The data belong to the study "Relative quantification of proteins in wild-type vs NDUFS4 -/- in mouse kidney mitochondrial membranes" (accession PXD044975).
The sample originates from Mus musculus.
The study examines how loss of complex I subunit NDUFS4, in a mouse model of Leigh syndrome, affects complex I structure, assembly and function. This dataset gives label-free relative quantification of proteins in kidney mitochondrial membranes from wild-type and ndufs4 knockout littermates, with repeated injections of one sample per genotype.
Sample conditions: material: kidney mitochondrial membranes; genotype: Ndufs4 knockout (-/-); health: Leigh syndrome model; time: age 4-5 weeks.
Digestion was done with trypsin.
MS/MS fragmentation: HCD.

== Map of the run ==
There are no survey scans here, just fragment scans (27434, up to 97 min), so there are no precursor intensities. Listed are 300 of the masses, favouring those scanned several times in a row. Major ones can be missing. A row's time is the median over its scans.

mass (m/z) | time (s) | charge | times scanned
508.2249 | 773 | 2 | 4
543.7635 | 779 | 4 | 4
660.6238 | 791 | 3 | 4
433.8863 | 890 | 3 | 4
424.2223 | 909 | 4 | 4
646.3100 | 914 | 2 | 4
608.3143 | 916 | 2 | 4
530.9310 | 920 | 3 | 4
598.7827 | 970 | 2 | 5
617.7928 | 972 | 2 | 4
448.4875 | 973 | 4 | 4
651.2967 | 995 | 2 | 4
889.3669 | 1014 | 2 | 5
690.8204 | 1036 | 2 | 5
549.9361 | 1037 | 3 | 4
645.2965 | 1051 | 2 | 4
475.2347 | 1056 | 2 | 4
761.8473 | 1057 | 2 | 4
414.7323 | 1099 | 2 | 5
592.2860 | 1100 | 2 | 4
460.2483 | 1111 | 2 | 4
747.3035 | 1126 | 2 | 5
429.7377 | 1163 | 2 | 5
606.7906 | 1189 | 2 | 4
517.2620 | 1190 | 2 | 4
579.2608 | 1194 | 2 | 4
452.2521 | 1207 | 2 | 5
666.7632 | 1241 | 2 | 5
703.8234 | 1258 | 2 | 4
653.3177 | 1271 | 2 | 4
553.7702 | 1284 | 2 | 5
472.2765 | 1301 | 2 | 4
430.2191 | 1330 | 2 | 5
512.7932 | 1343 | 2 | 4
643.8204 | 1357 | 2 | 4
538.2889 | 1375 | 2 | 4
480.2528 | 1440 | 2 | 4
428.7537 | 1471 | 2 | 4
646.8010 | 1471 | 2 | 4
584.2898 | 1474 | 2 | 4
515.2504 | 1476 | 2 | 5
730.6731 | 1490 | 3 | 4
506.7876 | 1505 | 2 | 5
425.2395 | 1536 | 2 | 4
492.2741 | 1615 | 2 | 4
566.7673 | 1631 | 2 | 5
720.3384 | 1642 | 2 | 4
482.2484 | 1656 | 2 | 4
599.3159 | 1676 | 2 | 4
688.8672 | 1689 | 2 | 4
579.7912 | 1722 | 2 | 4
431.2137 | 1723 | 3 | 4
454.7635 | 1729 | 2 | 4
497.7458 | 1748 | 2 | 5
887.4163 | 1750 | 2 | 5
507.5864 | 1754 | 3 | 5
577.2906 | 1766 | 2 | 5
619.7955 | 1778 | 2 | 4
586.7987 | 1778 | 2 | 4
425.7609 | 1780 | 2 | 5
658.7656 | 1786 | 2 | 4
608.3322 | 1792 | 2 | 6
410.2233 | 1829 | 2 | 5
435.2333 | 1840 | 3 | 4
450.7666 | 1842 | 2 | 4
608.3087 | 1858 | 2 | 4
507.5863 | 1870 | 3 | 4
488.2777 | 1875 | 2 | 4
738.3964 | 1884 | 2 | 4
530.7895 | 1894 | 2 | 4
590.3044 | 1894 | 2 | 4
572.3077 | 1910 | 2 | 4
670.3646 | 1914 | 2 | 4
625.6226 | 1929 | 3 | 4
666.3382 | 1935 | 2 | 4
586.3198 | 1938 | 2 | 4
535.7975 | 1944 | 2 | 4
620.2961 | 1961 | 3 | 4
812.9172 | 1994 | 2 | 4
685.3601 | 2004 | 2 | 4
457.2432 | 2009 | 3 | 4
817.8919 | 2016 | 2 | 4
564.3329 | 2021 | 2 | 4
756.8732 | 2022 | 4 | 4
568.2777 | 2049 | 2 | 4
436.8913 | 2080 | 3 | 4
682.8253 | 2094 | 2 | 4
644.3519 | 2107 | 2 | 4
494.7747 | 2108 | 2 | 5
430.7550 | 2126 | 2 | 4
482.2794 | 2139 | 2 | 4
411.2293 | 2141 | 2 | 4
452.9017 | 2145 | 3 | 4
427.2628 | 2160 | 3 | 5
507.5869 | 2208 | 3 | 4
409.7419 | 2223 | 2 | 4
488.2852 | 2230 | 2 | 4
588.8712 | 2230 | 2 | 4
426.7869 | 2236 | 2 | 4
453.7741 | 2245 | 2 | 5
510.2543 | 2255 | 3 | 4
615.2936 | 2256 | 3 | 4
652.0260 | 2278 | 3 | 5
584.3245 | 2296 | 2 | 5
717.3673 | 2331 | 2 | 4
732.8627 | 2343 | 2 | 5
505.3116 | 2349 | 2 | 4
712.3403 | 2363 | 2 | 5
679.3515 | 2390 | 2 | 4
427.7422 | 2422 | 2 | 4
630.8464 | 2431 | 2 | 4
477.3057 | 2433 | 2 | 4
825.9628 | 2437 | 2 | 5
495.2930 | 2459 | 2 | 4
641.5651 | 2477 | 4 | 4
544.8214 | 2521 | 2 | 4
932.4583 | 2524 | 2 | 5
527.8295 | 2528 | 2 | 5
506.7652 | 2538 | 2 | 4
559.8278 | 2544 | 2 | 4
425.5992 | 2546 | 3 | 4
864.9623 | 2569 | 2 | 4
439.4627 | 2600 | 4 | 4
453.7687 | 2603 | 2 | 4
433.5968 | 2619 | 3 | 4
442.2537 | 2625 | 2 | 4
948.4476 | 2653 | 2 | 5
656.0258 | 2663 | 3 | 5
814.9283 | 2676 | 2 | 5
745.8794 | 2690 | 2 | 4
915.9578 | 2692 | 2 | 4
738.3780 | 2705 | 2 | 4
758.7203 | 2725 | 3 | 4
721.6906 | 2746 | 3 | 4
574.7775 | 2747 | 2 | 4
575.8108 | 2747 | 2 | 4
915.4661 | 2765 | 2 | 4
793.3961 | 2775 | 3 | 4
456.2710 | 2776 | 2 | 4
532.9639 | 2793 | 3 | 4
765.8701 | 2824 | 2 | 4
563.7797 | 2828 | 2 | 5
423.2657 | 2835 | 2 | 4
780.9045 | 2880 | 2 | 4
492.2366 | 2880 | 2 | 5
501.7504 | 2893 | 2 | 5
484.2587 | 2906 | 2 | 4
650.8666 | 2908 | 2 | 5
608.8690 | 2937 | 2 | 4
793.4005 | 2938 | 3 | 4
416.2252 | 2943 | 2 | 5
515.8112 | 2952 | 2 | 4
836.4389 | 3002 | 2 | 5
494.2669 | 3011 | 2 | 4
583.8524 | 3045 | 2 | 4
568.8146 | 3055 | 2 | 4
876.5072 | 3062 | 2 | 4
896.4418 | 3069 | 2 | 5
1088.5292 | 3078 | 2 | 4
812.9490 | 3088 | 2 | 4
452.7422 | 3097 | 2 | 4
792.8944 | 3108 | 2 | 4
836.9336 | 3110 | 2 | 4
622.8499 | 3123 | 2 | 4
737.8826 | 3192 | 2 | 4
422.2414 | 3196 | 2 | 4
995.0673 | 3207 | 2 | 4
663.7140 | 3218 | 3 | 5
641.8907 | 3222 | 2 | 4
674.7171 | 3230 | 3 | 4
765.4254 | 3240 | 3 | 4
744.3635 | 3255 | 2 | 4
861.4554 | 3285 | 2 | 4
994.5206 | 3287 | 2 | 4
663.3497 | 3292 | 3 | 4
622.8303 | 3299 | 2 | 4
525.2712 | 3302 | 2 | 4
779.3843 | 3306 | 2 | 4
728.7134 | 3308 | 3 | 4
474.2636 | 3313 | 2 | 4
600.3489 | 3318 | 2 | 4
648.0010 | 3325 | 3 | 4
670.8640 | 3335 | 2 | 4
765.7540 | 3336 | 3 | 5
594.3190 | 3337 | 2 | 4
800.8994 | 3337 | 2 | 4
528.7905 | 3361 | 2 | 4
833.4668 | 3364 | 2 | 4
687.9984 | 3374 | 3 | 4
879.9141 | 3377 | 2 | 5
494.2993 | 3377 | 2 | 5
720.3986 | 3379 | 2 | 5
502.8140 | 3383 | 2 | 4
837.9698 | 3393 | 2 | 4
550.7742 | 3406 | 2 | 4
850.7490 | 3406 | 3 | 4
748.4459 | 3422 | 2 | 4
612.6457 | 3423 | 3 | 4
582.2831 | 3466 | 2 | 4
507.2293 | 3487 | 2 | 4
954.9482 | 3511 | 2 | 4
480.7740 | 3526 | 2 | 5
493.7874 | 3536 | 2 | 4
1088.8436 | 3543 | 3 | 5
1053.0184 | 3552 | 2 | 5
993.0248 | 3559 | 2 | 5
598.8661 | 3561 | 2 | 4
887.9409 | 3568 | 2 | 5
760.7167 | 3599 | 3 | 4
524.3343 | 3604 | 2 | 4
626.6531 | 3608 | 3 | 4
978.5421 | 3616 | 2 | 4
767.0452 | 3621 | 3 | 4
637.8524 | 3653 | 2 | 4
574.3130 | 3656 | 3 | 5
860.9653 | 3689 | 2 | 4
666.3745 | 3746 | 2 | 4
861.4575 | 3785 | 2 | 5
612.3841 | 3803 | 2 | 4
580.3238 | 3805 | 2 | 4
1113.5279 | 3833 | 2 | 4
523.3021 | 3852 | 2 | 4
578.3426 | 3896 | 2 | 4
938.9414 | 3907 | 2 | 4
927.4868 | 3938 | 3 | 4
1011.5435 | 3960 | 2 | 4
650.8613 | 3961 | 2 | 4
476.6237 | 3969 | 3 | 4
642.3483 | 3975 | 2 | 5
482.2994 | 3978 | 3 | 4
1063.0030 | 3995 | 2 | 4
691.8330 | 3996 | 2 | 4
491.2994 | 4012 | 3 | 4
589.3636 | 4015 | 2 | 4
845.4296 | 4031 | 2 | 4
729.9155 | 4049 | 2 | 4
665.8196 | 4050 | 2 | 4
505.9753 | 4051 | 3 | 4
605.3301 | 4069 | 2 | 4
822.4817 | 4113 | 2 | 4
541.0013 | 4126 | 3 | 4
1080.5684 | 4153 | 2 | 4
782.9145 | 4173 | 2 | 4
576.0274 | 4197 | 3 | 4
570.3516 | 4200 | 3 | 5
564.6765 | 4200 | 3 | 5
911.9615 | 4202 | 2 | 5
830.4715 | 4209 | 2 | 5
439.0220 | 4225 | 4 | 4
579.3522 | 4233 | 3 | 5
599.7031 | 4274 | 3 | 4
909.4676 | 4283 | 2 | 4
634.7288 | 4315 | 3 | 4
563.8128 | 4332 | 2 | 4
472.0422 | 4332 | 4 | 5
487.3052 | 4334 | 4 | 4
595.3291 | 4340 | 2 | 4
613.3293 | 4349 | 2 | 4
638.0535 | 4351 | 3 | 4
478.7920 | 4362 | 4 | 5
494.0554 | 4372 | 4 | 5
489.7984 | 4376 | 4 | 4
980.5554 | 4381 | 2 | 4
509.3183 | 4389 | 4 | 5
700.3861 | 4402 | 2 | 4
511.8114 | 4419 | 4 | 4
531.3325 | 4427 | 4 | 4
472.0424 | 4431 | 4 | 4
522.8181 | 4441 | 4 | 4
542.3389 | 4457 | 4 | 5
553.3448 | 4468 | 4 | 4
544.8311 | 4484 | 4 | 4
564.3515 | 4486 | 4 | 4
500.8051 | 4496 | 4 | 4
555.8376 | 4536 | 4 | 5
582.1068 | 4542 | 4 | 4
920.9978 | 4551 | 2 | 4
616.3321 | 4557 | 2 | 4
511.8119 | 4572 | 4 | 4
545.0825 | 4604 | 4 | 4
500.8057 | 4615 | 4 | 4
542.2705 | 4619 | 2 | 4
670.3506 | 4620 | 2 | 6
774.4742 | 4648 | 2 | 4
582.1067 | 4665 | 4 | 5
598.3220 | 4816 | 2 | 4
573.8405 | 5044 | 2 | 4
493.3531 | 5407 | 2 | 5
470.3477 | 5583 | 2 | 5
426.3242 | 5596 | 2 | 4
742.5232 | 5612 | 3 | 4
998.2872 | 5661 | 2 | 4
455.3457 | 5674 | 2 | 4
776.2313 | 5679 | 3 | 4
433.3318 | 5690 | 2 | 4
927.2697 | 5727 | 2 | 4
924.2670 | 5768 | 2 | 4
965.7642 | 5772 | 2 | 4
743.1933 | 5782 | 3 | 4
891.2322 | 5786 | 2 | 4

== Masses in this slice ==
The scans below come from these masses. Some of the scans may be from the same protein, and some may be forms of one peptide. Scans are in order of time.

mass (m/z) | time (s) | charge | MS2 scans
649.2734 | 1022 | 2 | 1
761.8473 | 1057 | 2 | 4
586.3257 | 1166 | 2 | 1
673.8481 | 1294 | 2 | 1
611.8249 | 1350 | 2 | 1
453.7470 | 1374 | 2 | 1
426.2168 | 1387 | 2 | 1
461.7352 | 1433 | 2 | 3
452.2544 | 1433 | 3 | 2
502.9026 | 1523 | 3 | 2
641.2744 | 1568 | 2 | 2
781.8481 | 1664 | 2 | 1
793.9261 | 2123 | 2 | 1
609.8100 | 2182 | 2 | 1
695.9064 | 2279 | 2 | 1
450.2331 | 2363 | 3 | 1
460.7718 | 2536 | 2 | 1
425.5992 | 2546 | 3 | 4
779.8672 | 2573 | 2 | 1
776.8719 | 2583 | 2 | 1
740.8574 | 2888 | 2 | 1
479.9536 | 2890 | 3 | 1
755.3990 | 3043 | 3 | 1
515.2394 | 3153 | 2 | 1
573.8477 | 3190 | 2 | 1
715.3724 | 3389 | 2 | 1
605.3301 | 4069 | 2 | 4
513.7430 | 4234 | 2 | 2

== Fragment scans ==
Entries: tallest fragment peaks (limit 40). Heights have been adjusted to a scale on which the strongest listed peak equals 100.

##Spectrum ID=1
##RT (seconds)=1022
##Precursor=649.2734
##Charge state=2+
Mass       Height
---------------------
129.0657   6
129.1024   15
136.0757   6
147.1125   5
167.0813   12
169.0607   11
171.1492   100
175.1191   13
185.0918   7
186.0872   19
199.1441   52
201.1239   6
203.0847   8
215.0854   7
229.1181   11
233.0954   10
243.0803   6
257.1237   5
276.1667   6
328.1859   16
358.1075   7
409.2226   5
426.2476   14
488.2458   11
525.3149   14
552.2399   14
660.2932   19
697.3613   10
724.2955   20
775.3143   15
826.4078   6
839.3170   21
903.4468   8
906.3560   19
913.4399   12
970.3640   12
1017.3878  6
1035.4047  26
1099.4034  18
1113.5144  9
Peak annotations: 175.1191 is y1+, 276.1667 is y2+, 552.2399 is y4+, 724.2955 is y6+, 839.3170 is y7+, 970.3640 is y8+, 1099.4034 is y9+, 199.1441 is b2+, 328.1859 is b3+, 488.2458 is y4-CH4SO+, 660.2932 is y6-CH4SO+, 906.3560 is y8-CH4SO+, 1035.4047 is y9-CH4SO+, 171.1492 is a2+, 201.1239 is int. VE-CO, 229.1181 is int. VE
Possible identities:
  VVEMDGDEM(ox)TR (99%)
Protein: Isocitrate dehydrogenase [NADP], mitochondrial (Idh2, P54071)

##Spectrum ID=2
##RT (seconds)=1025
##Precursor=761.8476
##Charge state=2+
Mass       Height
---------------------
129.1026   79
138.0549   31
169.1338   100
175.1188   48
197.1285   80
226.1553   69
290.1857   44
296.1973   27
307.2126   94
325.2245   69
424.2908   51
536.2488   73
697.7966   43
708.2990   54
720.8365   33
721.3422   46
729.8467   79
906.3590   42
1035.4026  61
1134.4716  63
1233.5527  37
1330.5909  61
Peak annotations: 175.1188 is y1+, 536.2488 is y4+, 708.2990 is y6+, 697.7966 is y12++, 226.1553 is b2+, 325.2245 is b3+, 424.2908 is b4+, 906.3590 is y8-CH4SO+, 1035.4026 is y9-CH4SO+, 1134.4716 is y10-CH4SO+, 1330.5909 is y12-CH4SO+, 307.2126 is b3-H2O+, 729.8467 is parent-CH4SO++, 169.1338 is int. PV-CO, 197.1285 is int. PV, 296.1973 is int. PVV
Possible identities:
  KPVVEM(ox)DGDEMTR (99%)
Protein: Isocitrate dehydrogenase [NADP], mitochondrial (Idh2, P54071)

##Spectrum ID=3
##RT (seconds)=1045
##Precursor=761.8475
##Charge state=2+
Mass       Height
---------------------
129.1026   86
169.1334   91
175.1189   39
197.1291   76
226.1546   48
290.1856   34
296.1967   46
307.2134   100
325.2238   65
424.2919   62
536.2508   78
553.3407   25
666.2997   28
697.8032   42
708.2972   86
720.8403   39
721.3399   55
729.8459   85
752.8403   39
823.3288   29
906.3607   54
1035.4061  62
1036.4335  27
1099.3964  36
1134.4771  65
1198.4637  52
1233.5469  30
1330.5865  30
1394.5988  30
The same precursor as scan 2 and at about the same time. The peaks in common include that scan's b2+, b3+, b4+, y1+, y4+, y6+ and y12++.
Peak annotations: 175.1189 is y1+, 536.2508 is y4+, 708.2972 is y6+, 823.3288 is y7+, 1099.3964 is y9+, 1198.4637 is y10+, 1394.5988 is y12+, 697.8032 is y12++, 226.1546 is b2+, 325.2238 is b3+, 424.2919 is b4+, 553.3407 is b5+, 906.3607 is y8-CH4SO+, 1035.4061 is y9-CH4SO+, 1134.4771 is y10-CH4SO+, 1233.5469 is y11-CH4SO+, 307.2134 is b3-H2O+, 1330.5865 is b12-H2O+, 729.8459 is parent-CH4SO++, 752.8403 is parent-H2O++, 169.1334 is int. PV-CO, 197.1291 is int. PV, 296.1967 is int. PVV
Possible identities:
  KPVVEM(ox)DGDEMTR (99%)
Protein: Isocitrate dehydrogenase [NADP], mitochondrial (Idh2, P54071)

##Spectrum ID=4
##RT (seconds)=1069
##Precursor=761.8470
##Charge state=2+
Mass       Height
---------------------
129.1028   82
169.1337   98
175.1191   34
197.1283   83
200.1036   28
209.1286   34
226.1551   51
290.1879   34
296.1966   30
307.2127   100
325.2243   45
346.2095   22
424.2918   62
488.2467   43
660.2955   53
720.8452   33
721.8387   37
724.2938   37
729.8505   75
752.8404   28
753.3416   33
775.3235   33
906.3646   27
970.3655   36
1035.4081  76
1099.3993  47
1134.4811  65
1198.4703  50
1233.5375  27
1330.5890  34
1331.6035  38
The same precursor as scan 3 and at about the same time. A modification may sit on another residue here, which would move the fragments between the two sites. The peaks in common include that scan's b2+, b3+, b4+, y1+, y9+ and y10+.
Peak annotations: 175.1191 is y1+, 724.2938 is y6+, 970.3655 is y8+, 1099.3993 is y9+, 1198.4703 is y10+, 226.1551 is b2+, 325.2243 is b3+, 424.2918 is b4+, 488.2467 is y4-CH4SO+, 660.2955 is y6-CH4SO+, 775.3235 is y7-CH4SO+, 906.3646 is y8-CH4SO+, 1035.4081 is y9-CH4SO+, 1134.4811 is y10-CH4SO+, 1233.5375 is y11-CH4SO+, 1330.5890 is y12-CH4SO+, 209.1286 is b2-NH3+, 307.2127 is b3-H2O+, 729.8505 is parent-CH4SO++, 752.8404 is parent-H2O++, 753.3416 is parent-NH3++, 169.1337 is int. PV-CO, 197.1283 is int. PV, 296.1966 is int. PVV, 1331.6035 is y12-CH4SO+ iso1
Possible identities:
  KPVVEMDGDEM(ox)TR (98%)
Protein: Isocitrate dehydrogenase [NADP], mitochondrial (Idh2, P54071)

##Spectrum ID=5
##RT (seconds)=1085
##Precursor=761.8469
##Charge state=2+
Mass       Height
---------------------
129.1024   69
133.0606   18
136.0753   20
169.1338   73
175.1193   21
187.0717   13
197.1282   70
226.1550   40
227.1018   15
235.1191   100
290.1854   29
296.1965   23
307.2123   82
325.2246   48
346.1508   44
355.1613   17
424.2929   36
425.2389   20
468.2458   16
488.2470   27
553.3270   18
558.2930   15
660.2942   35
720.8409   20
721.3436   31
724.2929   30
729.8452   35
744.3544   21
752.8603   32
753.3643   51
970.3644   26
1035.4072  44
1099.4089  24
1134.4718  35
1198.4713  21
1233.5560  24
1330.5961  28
The same precursor as scan 4 and at about the same time. Shared peaks include scan 4's b2+, b3+, b4+, y1+, y6+, y8+, y9+ and y10+.
Peak annotations: 175.1193 is y1+, 724.2929 is y6+, 970.3644 is y8+, 1099.4089 is y9+, 1198.4713 is y10+, 226.1550 is b2+, 325.2246 is b3+, 424.2929 is b4+, 488.2470 is y4-CH4SO+, 660.2942 is y6-CH4SO+, 1035.4072 is y9-CH4SO+, 1134.4718 is y10-CH4SO+, 1330.5961 is y12-CH4SO+, 307.2123 is b3-H2O+, 729.8452 is parent-CH4SO++, 296.1965 is int. PVV, 425.2389 is int. PVVE
Possible identities:
  KPVVEMDGDEM(ox)TR (95%)
Protein: Isocitrate dehydrogenase [NADP], mitochondrial (Idh2, P54071)

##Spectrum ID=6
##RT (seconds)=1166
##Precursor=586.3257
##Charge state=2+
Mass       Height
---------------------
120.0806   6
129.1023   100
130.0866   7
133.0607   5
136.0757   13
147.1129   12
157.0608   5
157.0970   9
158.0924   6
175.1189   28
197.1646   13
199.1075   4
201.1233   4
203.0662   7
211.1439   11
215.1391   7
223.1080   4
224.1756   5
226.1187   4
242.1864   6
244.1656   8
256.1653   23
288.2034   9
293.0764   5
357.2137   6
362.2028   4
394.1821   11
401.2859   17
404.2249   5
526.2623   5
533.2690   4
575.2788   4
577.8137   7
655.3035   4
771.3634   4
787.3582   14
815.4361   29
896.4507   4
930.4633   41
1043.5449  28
Peak annotations: 175.1189 is y1+, 288.2034 is y2+, 401.2859 is y3+, 815.4361 is y7+, 930.4633 is y8+, 1043.5449 is y9+, 242.1864 is b2+, 357.2137 is b3+, 771.3634 is b7+, 158.0924 is y1-NH3+, 224.1756 is b2-H2O+, 577.8137 is parent-NH3++
Possible identities:
  KLDGNQDLIR (99%)
Protein: Isocitrate dehydrogenase [NADP], mitochondrial (Idh2, P54071)

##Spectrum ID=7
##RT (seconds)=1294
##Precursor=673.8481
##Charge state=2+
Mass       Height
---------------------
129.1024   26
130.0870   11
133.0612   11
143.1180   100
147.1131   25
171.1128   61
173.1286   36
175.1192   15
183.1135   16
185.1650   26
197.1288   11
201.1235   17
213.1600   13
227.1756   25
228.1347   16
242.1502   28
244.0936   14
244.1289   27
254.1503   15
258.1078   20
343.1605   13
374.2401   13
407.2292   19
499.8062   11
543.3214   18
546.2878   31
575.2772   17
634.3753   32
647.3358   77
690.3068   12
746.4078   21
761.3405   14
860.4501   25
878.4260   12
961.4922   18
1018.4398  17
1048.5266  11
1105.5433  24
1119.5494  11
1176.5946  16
Peak annotations: 147.1131 is y1+, 374.2401 is y3+, 546.2878 is y5+, 647.3358 is y6+, 746.4078 is y7+, 860.4501 is y8+, 961.4922 is y9+, 1048.5266 is y10+, 1105.5433 is y11+, 1176.5946 is y12+, 171.1128 is b2+, 242.1502 is b3+, 129.1024 is y1-H2O+, 130.0870 is y1-NH3+, 143.1180 is a2+, 173.1286 is int. VT-CO, 183.1135 is int. VT-H2O, 201.1235 is int. VT, 228.1347 is int. QV, 244.0936 is int. DQ, 343.1605 is int. DQV
Possible identities:
  GIAGSTNVTGDQVK (99%)
Protein: Fructose-1,6-bisphosphatase 1 (Fbp1, Q9QXD6)

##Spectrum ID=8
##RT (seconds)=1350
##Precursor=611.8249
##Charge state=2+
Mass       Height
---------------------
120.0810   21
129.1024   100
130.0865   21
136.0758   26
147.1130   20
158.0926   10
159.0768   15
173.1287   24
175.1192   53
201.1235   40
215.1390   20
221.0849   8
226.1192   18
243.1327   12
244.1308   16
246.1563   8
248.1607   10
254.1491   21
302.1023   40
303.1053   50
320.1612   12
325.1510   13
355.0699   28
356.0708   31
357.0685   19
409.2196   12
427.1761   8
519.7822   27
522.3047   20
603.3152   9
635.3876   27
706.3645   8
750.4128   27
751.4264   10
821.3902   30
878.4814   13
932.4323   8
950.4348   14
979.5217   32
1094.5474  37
Peak annotations: 175.1192 is y1+, 246.1563 is y2+, 409.2196 is y3+, 522.3047 is y4+, 635.3876 is y5+, 750.4128 is y6+, 878.4814 is y7+, 979.5217 is y8+, 1094.5474 is y9+, 244.1308 is b2+, 158.0926 is y1-NH3+, 226.1192 is b2-H2O+, 603.3152 is parent-NH3++, 136.0758 is Imm-Y
Possible identities:
  KDTQDILYAR (99%)
Protein: Citramalyl-CoA lyase, mitochondrial (Clybl, Q8R4N0)

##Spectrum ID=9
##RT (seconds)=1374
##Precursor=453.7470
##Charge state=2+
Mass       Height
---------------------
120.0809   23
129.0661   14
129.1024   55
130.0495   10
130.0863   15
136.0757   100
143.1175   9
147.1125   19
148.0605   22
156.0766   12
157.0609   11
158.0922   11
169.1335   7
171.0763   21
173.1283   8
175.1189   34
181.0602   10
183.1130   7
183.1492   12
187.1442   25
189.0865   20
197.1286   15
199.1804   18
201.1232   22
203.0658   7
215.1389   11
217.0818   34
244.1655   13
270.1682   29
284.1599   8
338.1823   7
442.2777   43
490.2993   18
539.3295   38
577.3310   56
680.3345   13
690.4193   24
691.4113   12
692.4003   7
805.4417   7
Peak annotations: 175.1189 is y1+, 490.2993 is y4+, 577.3310 is y5+, 690.4193 is y6+, 805.4417 is y7+, 217.0818 is b2+, 158.0922 is y1-NH3+, 189.0865 is a2+
Possible identities:
  TDISTLTR (99%)
Protein: Fructose-1,6-bisphosphatase 1 (Fbp1, Q9QXD6)

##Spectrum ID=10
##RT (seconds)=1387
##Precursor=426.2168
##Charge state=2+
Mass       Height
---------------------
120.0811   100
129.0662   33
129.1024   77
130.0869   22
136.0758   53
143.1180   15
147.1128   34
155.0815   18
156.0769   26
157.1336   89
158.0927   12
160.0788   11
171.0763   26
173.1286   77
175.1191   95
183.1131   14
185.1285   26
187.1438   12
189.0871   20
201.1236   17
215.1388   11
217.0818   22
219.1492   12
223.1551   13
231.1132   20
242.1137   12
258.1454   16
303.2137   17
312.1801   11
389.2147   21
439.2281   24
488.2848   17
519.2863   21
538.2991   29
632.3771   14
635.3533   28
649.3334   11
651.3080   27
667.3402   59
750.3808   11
Peak annotations: 175.1191 is y1+, 389.2147 is y3+, 488.2848 is y4+, 635.3533 is y5+, 750.3808 is y6+, 217.0818 is b2+, 158.0927 is y1-NH3+, 189.0871 is a2+, 120.0811 is Imm-F
Possible identities:
  TDFVVDR (99%)
Protein: Isocitrate dehydrogenase [NADP], mitochondrial (Idh2, P54071)

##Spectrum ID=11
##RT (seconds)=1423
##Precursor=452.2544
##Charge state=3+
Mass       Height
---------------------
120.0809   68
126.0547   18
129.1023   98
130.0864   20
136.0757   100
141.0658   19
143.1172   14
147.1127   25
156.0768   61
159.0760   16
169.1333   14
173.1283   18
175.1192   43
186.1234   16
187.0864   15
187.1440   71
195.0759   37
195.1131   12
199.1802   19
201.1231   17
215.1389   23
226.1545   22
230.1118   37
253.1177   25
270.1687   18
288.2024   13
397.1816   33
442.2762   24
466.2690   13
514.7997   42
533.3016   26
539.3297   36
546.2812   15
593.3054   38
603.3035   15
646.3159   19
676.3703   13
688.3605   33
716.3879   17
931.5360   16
Peak annotations: 156.0768 is y1+, 397.1816 is y4+, 593.3054 is y6+, 931.5360 is y9+, 466.2690 is y9++, 514.7997 is y10++, 230.1118 is b2+
Possible identities:
  TQPPPKLPVGPSH (99%)
Protein: NADH dehydrogenase [ubiquinone] 1 alpha subcomplex subunit 7 (Ndufa7, Q9Z1P6)

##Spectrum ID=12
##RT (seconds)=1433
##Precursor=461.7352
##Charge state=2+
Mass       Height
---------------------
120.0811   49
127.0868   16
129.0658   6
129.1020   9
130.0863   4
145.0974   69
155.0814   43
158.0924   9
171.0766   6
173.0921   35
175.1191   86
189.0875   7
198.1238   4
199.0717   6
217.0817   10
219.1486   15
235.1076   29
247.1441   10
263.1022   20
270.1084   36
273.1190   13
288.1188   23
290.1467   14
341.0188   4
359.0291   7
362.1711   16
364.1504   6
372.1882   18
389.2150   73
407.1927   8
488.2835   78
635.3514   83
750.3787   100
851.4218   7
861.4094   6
Against scan 10, the neutral mass is about 71.04 Da heavier. Shared peaks include scan 10's y1+, y3+, y4+, y5+ and y6+. Moved by the same mass: scan 10's b2+ to 288.1188 (b3+ here).
Peak annotations: 175.1191 is y1+, 290.1467 is y2+, 389.2150 is y3+, 488.2835 is y4+, 635.3514 is y5+, 750.3787 is y6+, 851.4218 is y7+, 173.0921 is b2+, 288.1188 is b3+, 158.0924 is y1-NH3+, 273.1190 is y2-NH3+, 372.1882 is y3-NH3+, 155.0814 is b2-H2O+, 270.1084 is b3-H2O+, 145.0974 is a2+, 189.0875 is int. TD-CO, 199.0717 is int. TD-H2O, 217.0817 is int. TD, 219.1486 is int. FV-CO, 235.1076 is int. DF-CO, 247.1441 is int. FV, 263.1022 is int. DF, 362.1711 is int. DFV, 364.1504 is int. TDF, 120.0811 is Imm-F
Possible identities:
  ATDFVVDR (99%)
Protein: Isocitrate dehydrogenase [NADP], mitochondrial (Idh2, P54071)

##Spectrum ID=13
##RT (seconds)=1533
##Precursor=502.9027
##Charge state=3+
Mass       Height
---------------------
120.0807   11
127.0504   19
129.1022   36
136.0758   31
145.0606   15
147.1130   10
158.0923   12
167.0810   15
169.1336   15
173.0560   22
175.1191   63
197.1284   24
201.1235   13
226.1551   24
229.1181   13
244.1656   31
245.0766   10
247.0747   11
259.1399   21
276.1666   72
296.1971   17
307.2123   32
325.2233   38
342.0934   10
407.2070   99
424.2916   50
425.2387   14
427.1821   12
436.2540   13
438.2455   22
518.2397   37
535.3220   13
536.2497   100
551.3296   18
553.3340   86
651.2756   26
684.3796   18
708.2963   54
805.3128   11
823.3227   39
Compared with scan 5, the neutral mass is about 15.99 Da lighter. Shared peaks include scan 5's b2+, b3+, b4+ and y1+. Moved by the same mass: scan 5's y6+ to 708.2963.
Peak annotations: 175.1191 is y1+, 276.1666 is y2+, 407.2070 is y3+, 536.2497 is y4+, 651.2756 is y5+, 708.2963 is y6+, 823.3227 is y7+, 226.1551 is b2+, 325.2233 is b3+, 424.2916 is b4+, 553.3340 is b5+, 684.3796 is b6+, 158.0923 is y1-NH3+, 259.1399 is y2-NH3+, 518.2397 is y4-H2O+, 805.3128 is y7-H2O+, 307.2123 is b3-H2O+, 535.3220 is b5-H2O+, 145.0606 is int. DG-CO, 169.1336 is int. PV-CO, 173.0560 is int. DG, 197.1284 is int. PV, 201.1235 is int. VE-CO, 229.1181 is int. VE, 245.0766 is int. DE, 247.0747 is int. MD, 296.1971 is int. PVV, 425.2387 is int. PVVE
Possible identities:
  KPVVEMDGDEMTR (99%)
Protein: Isocitrate dehydrogenase [NADP], mitochondrial (Idh2, P54071)

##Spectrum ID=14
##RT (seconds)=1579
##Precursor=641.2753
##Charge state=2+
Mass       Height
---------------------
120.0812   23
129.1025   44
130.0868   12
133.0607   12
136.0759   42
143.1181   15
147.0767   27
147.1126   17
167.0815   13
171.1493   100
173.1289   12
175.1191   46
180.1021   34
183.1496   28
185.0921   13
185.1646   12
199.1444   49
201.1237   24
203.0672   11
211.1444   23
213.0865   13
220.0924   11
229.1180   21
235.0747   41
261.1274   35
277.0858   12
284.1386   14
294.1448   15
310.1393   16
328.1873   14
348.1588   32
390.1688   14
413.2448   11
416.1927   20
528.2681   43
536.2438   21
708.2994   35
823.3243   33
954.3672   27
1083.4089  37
Compared with scan 1, this peptide measures about 16.00 Da lighter. The peaks in common include scan 1's b2+, b3+ and y1+. Shifted by that mass: that scan's y6+ to 708.2994, y7+ to 823.3243, y8+ to 954.3672, y9+ to 1083.4089.
Peak annotations: 175.1191 is y1+, 708.2994 is y6+, 823.3243 is y7+, 954.3672 is y8+, 1083.4089 is y9+, 199.1444 is b2+, 328.1873 is b3+, 171.1493 is a2+
Possible identities:
  VVEMDGDEMTR (99%)
Protein: Isocitrate dehydrogenase [NADP], mitochondrial (Idh2, P54071)

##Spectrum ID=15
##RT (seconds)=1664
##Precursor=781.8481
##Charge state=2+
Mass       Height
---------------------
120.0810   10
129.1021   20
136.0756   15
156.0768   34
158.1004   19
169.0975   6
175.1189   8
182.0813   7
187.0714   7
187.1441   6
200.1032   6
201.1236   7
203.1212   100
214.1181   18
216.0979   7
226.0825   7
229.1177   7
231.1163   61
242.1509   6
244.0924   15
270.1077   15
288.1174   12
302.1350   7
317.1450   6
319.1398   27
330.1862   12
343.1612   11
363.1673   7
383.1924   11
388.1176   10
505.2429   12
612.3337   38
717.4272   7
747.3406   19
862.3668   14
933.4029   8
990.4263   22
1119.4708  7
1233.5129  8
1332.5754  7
Peak annotations: 156.0768 is y1+, 319.1398 is y2+, 505.2429 is y4+, 747.3406 is y7+, 862.3668 is y8+, 933.4029 is y9+, 990.4263 is y10+, 1119.4708 is y11+, 1233.5129 is y12+, 1332.5754 is y13+, 231.1163 is b2+, 330.1862 is b3+, 203.1212 is a2+, 187.0714 is int. EG, 214.1181 is int. VN, 216.0979 is int. QS, 226.0825 is int. NE-H2O, 244.0924 is int. NE, 343.1612 is int. VNE, 136.0756 is Imm-Y
Possible identities:
  MVVNEGADGGQSVYH (99%)
Protein: Adenosine 5'-monophosphoramidase HINT1 (Hint1, P70349)

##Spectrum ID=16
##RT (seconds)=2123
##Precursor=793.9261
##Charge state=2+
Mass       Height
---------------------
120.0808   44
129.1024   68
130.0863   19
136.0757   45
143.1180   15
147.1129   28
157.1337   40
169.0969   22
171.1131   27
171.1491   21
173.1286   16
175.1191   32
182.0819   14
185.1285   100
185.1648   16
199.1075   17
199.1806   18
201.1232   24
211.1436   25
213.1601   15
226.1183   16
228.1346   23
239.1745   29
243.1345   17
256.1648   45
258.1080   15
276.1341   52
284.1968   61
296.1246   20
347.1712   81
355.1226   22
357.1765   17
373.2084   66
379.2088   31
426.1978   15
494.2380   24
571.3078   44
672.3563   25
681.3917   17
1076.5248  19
Peak annotations: 147.1129 is y1+, 373.2084 is y3+, 571.3078 is y5+, 672.3563 is y6+, 1076.5248 is y9+, 185.1285 is b2+, 284.1968 is b3+, 129.1024 is y1-H2O+, 130.0863 is y1-NH3+, 157.1337 is a2+, 357.1765 is int. VQE, 120.0808 is Imm-F
Possible identities:
  IAVVQEQFTPTPEK (99%)
Protein: Citramalyl-CoA lyase, mitochondrial (Clybl, Q8R4N0)

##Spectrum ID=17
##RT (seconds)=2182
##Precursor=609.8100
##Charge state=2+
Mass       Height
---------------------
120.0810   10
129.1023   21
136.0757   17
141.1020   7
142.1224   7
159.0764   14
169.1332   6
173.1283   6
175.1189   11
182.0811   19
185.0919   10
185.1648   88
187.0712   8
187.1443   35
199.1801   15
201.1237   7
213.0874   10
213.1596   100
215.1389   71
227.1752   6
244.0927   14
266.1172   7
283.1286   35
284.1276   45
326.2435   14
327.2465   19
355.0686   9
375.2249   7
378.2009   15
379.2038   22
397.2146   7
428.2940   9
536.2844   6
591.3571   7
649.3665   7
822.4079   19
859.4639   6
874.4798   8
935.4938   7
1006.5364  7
Peak annotations: 175.1189 is y1+, 822.4079 is y6+, 935.4938 is y7+, 1006.5364 is y8+, 213.0874 is b2+, 284.1276 is b3+, 397.2146 is b4+, 266.1172 is b3-H2O+, 379.2038 is b4-H2O+, 185.0919 is a2+, 136.0757 is Imm-Y
Possible identities:
  DPAINEYLQR (60%)
Protein: Fructose-1,6-bisphosphatase 1 (Fbp1, Q9QXD6), if the peptide is right

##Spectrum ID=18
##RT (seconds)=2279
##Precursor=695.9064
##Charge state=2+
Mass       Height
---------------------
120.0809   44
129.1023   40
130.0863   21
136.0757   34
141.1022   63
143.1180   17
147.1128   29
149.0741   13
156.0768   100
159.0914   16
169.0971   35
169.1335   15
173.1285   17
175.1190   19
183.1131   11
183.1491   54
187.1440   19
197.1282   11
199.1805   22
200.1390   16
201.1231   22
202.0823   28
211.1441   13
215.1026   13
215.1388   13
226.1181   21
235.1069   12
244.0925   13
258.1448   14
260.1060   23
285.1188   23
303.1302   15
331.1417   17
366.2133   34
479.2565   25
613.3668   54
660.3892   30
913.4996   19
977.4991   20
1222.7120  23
Peak annotations: 147.1128 is y1+, 613.3668 is y5+, 1222.7120 is y11+, 660.3892 is y12++, 169.0971 is b2+, 129.1023 is y1-H2O+, 130.0863 is y1-NH3+, 258.1448 is y2-NH3+, 141.1022 is a2+
Possible identities:
  APPGLTQIPQIQK (80%)
Protein: Sodium/potassium-transporting ATPase subunit beta-1 (Atp1b1, P14094), if the peptide is right

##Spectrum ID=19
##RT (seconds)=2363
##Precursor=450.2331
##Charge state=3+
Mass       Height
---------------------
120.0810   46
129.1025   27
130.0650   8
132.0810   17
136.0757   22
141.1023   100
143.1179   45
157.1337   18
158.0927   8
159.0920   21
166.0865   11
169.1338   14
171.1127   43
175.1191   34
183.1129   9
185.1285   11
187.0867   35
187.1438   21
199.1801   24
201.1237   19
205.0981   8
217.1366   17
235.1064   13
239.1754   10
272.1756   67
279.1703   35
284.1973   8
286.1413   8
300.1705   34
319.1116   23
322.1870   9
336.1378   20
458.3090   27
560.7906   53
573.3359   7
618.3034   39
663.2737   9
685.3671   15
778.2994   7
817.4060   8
Peak annotations: 175.1191 is y1+, 458.3090 is y4+, 573.3359 is y5+, 817.4060 is y7+, 560.7906 is y9++, 618.3034 is y10++, 158.0927 is y1-NH3+, 201.1237 is a2+, 284.1973 is int. GLL, 286.1413 is int. DGL, 120.0810 is Imm-F
Possible identities:
  IDFRDEDGLLR (99%)
Protein: Citramalyl-CoA lyase, mitochondrial (Clybl, Q8R4N0)

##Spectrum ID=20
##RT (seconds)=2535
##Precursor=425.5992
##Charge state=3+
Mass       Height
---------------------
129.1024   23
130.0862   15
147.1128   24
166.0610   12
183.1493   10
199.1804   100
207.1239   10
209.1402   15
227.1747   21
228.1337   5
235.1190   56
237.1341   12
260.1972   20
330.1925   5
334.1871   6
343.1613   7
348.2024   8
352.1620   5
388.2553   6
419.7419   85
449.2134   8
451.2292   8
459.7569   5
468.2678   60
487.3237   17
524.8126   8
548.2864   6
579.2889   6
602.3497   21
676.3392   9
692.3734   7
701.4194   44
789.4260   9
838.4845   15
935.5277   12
Peak annotations: 147.1128 is y1+, 260.1972 is y2+, 388.2553 is y3+, 487.3237 is y4+, 602.3497 is y5+, 701.4194 is y6+, 838.4845 is y7+, 419.7419 is y7++, 935.5277 is y8+, 468.2678 is y8++, 524.8126 is y9++, 227.1747 is b2+, 129.1024 is y1-H2O+, 130.0862 is y1-NH3+, 459.7569 is y8-NH3++, 199.1804 is a2+, 207.1239 is int. PH-CO, 209.1402 is int. HV-CO, 228.1337 is int. VQ, 235.1190 is int. PH, 237.1341 is int. HV, 334.1871 is int. PHV, 343.1613 is int. DVQ, 348.2024 is int. LPH, 352.1620 is int. HVD, 449.2134 is int. PHVD, 451.2292 is int. HVDV, 548.2864 is int. PHVDV, 676.3392 is int. PHVDVQ
Possible identities:
  LILPHVDVQLK (99%)
Protein: Isocitrate dehydrogenase [NADP], mitochondrial (Idh2, P54071)

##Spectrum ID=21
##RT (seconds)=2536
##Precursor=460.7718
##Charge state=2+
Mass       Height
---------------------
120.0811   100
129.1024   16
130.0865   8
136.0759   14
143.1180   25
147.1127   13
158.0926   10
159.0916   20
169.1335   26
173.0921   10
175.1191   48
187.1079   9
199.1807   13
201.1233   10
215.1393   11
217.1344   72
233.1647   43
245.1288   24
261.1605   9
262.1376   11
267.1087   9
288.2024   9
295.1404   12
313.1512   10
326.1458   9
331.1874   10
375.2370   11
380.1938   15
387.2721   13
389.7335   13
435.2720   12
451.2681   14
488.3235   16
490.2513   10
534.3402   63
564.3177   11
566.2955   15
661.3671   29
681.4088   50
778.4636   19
Peak annotations: 175.1191 is y1+, 387.2721 is y3+, 534.3402 is y4+, 681.4088 is y5+, 778.4636 is y6+, 389.7335 is y6++, 158.0926 is y1-NH3+, 120.0811 is Imm-F
Possible identities:
  AAPFFIVR (99%)
Protein: Cytochrome c oxidase subunit 7C, mitochondrial (Cox7c, P17665)

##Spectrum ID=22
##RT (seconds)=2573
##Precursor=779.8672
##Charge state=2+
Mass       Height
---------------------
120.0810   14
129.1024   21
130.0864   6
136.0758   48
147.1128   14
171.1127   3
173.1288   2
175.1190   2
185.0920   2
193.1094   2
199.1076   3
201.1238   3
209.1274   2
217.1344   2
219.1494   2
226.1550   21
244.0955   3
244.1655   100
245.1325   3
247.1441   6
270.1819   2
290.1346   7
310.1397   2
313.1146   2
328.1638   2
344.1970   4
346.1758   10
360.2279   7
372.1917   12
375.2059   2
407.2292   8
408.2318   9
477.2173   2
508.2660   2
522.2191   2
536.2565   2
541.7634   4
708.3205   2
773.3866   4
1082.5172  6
Peak annotations: 147.1128 is y1+, 375.2059 is y3+, 773.3866 is y7+, 1082.5172 is y10+, 541.7634 is y10++, 199.1076 is b2+, 346.1758 is b3+, 477.2173 is b4+, 129.1024 is y1-H2O+, 130.0864 is y1-NH3+, 328.1638 is b3-H2O+, 171.1127 is a2+, 310.1397 is int. PPD, 522.2191 is int. PPDPD, 120.0810 is Imm-F
Possible identities:
  TPFMPPDPDVSPMK (80%)
Protein: Bifunctional epoxide hydrolase 2 (Ephx2, P34914), if the peptide is right

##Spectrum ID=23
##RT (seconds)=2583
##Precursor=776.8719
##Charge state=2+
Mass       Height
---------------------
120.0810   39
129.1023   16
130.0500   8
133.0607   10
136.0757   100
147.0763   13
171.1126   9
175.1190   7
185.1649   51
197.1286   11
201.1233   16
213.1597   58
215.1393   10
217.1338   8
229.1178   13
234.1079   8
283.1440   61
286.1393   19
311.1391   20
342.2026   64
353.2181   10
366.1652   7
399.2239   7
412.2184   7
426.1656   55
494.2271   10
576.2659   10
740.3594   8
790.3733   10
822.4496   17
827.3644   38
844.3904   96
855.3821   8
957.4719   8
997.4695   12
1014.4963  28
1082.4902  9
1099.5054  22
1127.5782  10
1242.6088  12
Peak annotations: 133.0607 is y1+, 234.1079 is y2+, 844.3904 is y7+, 957.4719 is y8+, 1014.4963 is y9+, 1127.5782 is y10+, 1242.6088 is y11+, 311.1391 is b2+, 426.1656 is b3+, 827.3644 is y7-NH3+, 997.4695 is y9-NH3+, 283.1440 is a2+, 171.1126 is int. LG, 201.1233 is int. DL-CO, 229.1178 is int. DL, 286.1393 is int. DLG, 399.2239 is int. DLGL, 120.0810 is Imm-F, 136.0757 is Imm-Y
Possible identities:
  YFDLGLPNRDQTN (99%)
Protein: Isocitrate dehydrogenase [NADP], mitochondrial (Idh2, P54071)

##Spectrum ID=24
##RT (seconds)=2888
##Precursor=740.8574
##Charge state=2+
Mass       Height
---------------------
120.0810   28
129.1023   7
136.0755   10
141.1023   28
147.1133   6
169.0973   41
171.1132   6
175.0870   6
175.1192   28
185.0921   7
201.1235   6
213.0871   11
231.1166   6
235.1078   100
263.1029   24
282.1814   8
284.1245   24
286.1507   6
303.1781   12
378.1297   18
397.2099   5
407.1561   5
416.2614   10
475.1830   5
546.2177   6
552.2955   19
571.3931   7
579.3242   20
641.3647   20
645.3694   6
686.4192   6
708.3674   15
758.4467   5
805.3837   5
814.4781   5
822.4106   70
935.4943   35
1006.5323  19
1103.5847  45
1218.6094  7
Peak annotations: 175.1192 is y1+, 303.1781 is y2+, 416.2614 is y3+, 579.3242 is y4+, 708.3674 is y5+, 822.4106 is y6+, 935.4943 is y7+, 1006.5323 is y8+, 1103.5847 is y9+, 552.2955 is y9++, 1218.6094 is y10+, 263.1029 is b2+, 378.1297 is b3+, 475.1830 is b4+, 546.2177 is b5+, 286.1507 is y2-NH3+, 805.3837 is y6-NH3+, 235.1078 is a2+, 141.1023 is int. PA-CO, 169.0973 is int. PA, 185.0921 is int. DP-CO, 213.0871 is int. DP, 282.1814 is int. PAI, 284.1245 is int. DPA, 397.2099 is int. DPAI, 407.1561 is int. NEY, 120.0810 is Imm-F, 136.0755 is Imm-Y
Possible identities:
  DFDPAINEYLQR (99%)
Protein: Fructose-1,6-bisphosphatase 1 (Fbp1, Q9QXD6)

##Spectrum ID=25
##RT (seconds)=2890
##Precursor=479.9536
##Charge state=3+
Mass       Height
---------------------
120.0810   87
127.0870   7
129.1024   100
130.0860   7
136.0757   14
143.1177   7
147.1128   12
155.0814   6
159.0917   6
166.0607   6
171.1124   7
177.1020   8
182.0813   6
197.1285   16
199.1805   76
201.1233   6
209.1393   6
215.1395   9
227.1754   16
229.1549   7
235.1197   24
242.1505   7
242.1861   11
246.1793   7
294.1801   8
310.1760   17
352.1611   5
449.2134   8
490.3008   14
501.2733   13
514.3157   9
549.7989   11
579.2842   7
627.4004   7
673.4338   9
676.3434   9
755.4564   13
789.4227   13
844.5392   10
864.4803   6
Against scan 20, the neutral mass is about 163.06 Da heavier. Shared peaks include scan 20's b2+. Moved by the same mass, divided by the ion's charge: scan 20's y1+ to 310.1760 (y2+ here), y6+ to 864.4803 (y7+ here), y7++ to 501.2733 (y8++ here), y8++ to 549.7989 (y9++ here).
Peak annotations: 182.0813 is y1+, 310.1760 is y2+, 864.4803 is y7+, 501.2733 is y8++, 549.7989 is y9++, 227.1754 is b2+, 673.4338 is b6+, 199.1805 is a2+, 352.1611 is int. HVD, 449.2134 is int. PHVD, 676.3434 is int. PHVDVQ, 136.0757 is Imm-Y
Possible identities:
  LILPHVDVQLKY (99%)
Protein: Isocitrate dehydrogenase [NADP], mitochondrial (Idh2, P54071)

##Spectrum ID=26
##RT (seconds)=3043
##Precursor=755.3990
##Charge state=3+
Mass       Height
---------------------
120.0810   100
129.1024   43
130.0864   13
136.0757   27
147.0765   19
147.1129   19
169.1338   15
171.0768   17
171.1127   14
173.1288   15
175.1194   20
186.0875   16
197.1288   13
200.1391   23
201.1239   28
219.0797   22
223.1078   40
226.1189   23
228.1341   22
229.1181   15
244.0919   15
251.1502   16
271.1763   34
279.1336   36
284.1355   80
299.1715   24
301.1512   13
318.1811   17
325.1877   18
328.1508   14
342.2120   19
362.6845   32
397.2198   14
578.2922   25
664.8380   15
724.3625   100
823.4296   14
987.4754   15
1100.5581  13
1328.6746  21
Peak annotations: 147.0765 is y1+, 284.1355 is y2+, 397.2198 is y3+, 724.3625 is y6+, 362.6845 is y6++, 823.4296 is y7+, 186.0875 is b3+, 299.1715 is b4+, 987.4754 is b11+, 1100.5581 is b12+, 1328.6746 is b14+, 664.8380 is b14++, 271.1763 is a4+, 228.1341 is int. GGL, 301.1512 is int. GDK, 328.1508 is int. PTE, 578.2922 is int. PTEIH
Possible identities:
  AGGLATTGDKDILDIVPTEIHQ (90%)
Protein: Fructose-1,6-bisphosphatase 1 (Fbp1, Q9QXD6)

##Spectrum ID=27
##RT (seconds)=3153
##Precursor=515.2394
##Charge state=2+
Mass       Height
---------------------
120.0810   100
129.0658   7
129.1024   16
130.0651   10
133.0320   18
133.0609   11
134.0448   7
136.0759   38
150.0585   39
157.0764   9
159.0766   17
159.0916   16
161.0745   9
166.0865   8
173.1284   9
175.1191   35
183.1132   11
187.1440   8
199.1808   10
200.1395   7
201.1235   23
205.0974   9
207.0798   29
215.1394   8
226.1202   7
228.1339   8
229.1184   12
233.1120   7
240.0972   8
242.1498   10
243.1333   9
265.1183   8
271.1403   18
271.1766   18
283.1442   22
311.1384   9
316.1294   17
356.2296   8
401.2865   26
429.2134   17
Peak annotations: 150.0585 is y1+, 207.0798 is y2+, 271.1403 is b3+, 129.1024 is a2+, 120.0810 is Imm-F, 136.0759 is Imm-Y
Possible identities:
  VGNIEYFGM (30%)
Protein: Sodium/potassium-transporting ATPase subunit beta-1 (Atp1b1, P14094), if the peptide is right

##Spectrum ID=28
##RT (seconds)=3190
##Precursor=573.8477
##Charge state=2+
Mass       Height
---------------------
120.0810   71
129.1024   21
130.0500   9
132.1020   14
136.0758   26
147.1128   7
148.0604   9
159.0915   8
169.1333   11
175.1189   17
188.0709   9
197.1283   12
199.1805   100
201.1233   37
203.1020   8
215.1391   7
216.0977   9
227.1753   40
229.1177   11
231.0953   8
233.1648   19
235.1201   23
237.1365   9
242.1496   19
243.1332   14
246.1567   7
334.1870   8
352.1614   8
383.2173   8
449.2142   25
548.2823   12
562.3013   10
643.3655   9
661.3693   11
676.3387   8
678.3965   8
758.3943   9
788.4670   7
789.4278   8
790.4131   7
Peak annotations: 132.1020 is y1+, 227.1753 is b2+, 788.4670 is b7+, 242.1496 is y2-H2O+, 243.1332 is y2-NH3+, 789.4278 is y7-H2O+, 790.4131 is y7-NH3+, 199.1805 is a2+, 334.1870 is int. PHV, 352.1614 is int. HVD, 449.2142 is int. PHVD, 548.2823 is int. PHVDV, 676.3387 is int. PHVDVQ
Possible identities:
  LILPHVDVQL (70%)
Protein: Isocitrate dehydrogenase [NADP], mitochondrial (Idh2, P54071), if the peptide is right

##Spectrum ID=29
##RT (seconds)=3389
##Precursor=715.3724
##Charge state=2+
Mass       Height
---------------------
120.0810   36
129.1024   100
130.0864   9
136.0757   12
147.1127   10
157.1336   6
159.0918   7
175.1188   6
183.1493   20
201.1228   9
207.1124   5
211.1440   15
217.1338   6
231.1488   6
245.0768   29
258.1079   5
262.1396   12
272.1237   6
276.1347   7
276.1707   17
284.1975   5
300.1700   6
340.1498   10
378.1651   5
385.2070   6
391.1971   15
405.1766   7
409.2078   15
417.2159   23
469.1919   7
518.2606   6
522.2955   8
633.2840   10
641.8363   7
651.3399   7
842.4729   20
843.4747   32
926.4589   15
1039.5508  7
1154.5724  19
Peak annotations: 147.1127 is y1+, 262.1396 is y2+, 409.2078 is y3+, 522.2955 is y4+, 926.4589 is y7+, 1039.5508 is y8+, 1154.5724 is y9+, 641.8363 is y10++, 276.1707 is b2+, 391.1971 is b3+, 129.1024 is y1-H2O+, 130.0864 is y1-NH3+, 405.1766 is int. FQE, 518.2606 is int. IFQE, 120.0810 is Imm-F
Possible identities:
  FKDIFQEIFDK (99%)
Protein: Isocitrate dehydrogenase [NADP], mitochondrial (Idh2, P54071)

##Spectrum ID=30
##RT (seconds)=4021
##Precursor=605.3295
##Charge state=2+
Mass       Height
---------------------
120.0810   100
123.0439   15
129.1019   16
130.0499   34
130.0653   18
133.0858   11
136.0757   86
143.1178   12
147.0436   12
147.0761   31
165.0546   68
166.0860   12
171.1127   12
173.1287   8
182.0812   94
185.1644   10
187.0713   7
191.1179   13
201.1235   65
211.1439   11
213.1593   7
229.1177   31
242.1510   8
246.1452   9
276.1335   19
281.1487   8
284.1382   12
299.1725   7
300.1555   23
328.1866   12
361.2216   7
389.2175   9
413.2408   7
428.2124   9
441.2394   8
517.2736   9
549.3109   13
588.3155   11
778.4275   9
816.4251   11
Peak annotations: 182.0812 is y1+, 281.1487 is y2+, 276.1335 is b3+, 389.2175 is b4+, 517.2736 is b5+, 588.3155 is b6+, 816.4251 is b8+, 191.1179 is a2+, 361.2216 is a4+, 143.1178 is int. GL-CO, 171.1127 is int. GL, 185.1644 is int. LV-CO, 201.1235 is int. ID-CO, 213.1593 is int. LV, 229.1177 is int. ID, 242.1510 is int. LQ, 299.1725 is int. GLQ, 300.1555 is int. AID, 328.1866 is int. DLV, 413.2408 is int. AIDL, 428.2124 is int. QAID, 120.0810 is Imm-F, 136.0757 is Imm-Y
Possible identities:
  AFGLQAIDLVY (99%)
Protein: Citramalyl-CoA lyase, mitochondrial (Clybl, Q8R4N0)

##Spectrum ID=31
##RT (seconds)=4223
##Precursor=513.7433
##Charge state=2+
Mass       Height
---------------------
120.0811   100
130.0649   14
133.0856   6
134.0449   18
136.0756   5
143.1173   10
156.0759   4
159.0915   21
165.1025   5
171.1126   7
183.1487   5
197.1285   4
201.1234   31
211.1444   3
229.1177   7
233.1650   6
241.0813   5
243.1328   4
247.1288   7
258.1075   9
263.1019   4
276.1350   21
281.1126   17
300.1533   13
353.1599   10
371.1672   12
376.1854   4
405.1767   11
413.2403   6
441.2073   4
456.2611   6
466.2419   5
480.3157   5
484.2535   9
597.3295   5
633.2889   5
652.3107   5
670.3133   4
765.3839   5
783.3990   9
Peak annotations: 134.0449 is y1+, 281.1126 is y2+, 229.1177 is b2+, 376.1854 is b3+, 633.2889 is b5+, 263.1019 is y2-H2O+, 201.1234 is a2+, 243.1328 is int. EI, 258.1075 is int. QE, 276.1350 is int. FQ, 405.1767 is int. FQE, 120.0811 is Imm-F
Possible identities:
  DIFQEIFD (98%)
Protein: Isocitrate dehydrogenase [NADP], mitochondrial (Idh2, P54071)

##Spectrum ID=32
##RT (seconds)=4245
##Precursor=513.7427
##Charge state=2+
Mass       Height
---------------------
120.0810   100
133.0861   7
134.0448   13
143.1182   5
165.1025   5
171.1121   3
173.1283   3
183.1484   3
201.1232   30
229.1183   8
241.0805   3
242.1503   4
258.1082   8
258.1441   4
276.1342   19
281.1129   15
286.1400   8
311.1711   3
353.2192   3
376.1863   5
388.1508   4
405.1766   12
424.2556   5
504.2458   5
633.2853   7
Same precursor as scan 31 and at about the same time. The peaks in common include that scan's b2+, b3+, b5+, y1+ and y2+.
Peak annotations: 134.0448 is y1+, 281.1129 is y2+, 229.1183 is b2+, 376.1863 is b3+, 504.2458 is b4+, 633.2853 is b5+, 201.1232 is a2+, 258.1082 is int. QE, 276.1342 is int. FQ, 405.1766 is int. FQE, 120.0810 is Imm-F
Possible identities:
  DIFQEIFD (99%)
Protein: Isocitrate dehydrogenase [NADP], mitochondrial (Idh2, P54071)

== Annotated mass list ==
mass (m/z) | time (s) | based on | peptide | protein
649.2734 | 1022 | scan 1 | VVEMDGDEM(ox)TR | Idh2
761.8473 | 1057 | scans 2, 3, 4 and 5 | KPVVEM(ox)DGDEMTR | Idh2
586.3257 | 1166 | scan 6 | KLDGNQDLIR | Idh2
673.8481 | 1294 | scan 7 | GIAGSTNVTGDQVK | Fbp1
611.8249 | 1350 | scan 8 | KDTQDILYAR | Clybl
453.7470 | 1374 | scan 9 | TDISTLTR | Fbp1
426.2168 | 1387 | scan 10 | TDFVVDR | Idh2
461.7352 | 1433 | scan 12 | ATDFVVDR | Idh2
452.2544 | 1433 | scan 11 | TQPPPKLPVGPSH | Ndufa7
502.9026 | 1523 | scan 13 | KPVVEMDGDEMTR | Idh2
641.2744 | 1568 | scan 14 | VVEMDGDEMTR | Idh2
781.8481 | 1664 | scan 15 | MVVNEGADGGQSVYH | Hint1
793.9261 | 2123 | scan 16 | IAVVQEQFTPTPEK | Clybl
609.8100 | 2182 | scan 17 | DPAINEYLQR (uncertain) | Fbp1, if the peptide is right
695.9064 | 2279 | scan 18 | APPGLTQIPQIQK (uncertain) | Atp1b1, if the peptide is right
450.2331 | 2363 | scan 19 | IDFRDEDGLLR | Clybl
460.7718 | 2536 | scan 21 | AAPFFIVR | Cox7c
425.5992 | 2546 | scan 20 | LILPHVDVQLK | Idh2
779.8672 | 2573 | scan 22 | TPFMPPDPDVSPMK (uncertain) | Ephx2, if the peptide is right
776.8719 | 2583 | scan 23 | YFDLGLPNRDQTN | Idh2
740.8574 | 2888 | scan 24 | DFDPAINEYLQR | Fbp1
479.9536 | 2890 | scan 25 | LILPHVDVQLKY | Idh2
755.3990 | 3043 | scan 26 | AGGLATTGDKDILDIVPTEIHQ | Fbp1
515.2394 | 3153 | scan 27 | VGNIEYFGM (only a guess) | Atp1b1, if the peptide is right
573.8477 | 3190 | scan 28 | LILPHVDVQL (uncertain) | Idh2, if the peptide is right
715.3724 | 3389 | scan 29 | FKDIFQEIFDK | Idh2
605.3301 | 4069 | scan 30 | AFGLQAIDLVY | Clybl
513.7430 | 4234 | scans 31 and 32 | DIFQEIFD | Idh2

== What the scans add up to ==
- Scans 1, 2, 3, 4, 5, 6, 10, 12, 13, 14, 20, 23, 25, 29, 31 and 32: 10 peptides of Isocitrate dehydrogenase [NADP], mitochondrial (Idh2, P54071). These scans cover residues 48-60, 70-93, 181-188, 262-272 and 384-393 of its 452 residues. Scan 28 may belong here too.
- Scans 7, 9, 24 and 26: 4 peptides of Fructose-1,6-bisphosphatase 1 (Fbp1, Q9QXD6). These scans cover residues 9-16, 59-72, 219-230 and 292-313 of its 338 residues. Scan 17 may belong here too.
- Scans 8, 16, 19 and 30: 4 peptides of Citramalyl-CoA lyase, mitochondrial (Clybl, Q8R4N0). These scans cover residues 215-224, 233-254 and 275-288 of its 338 residues.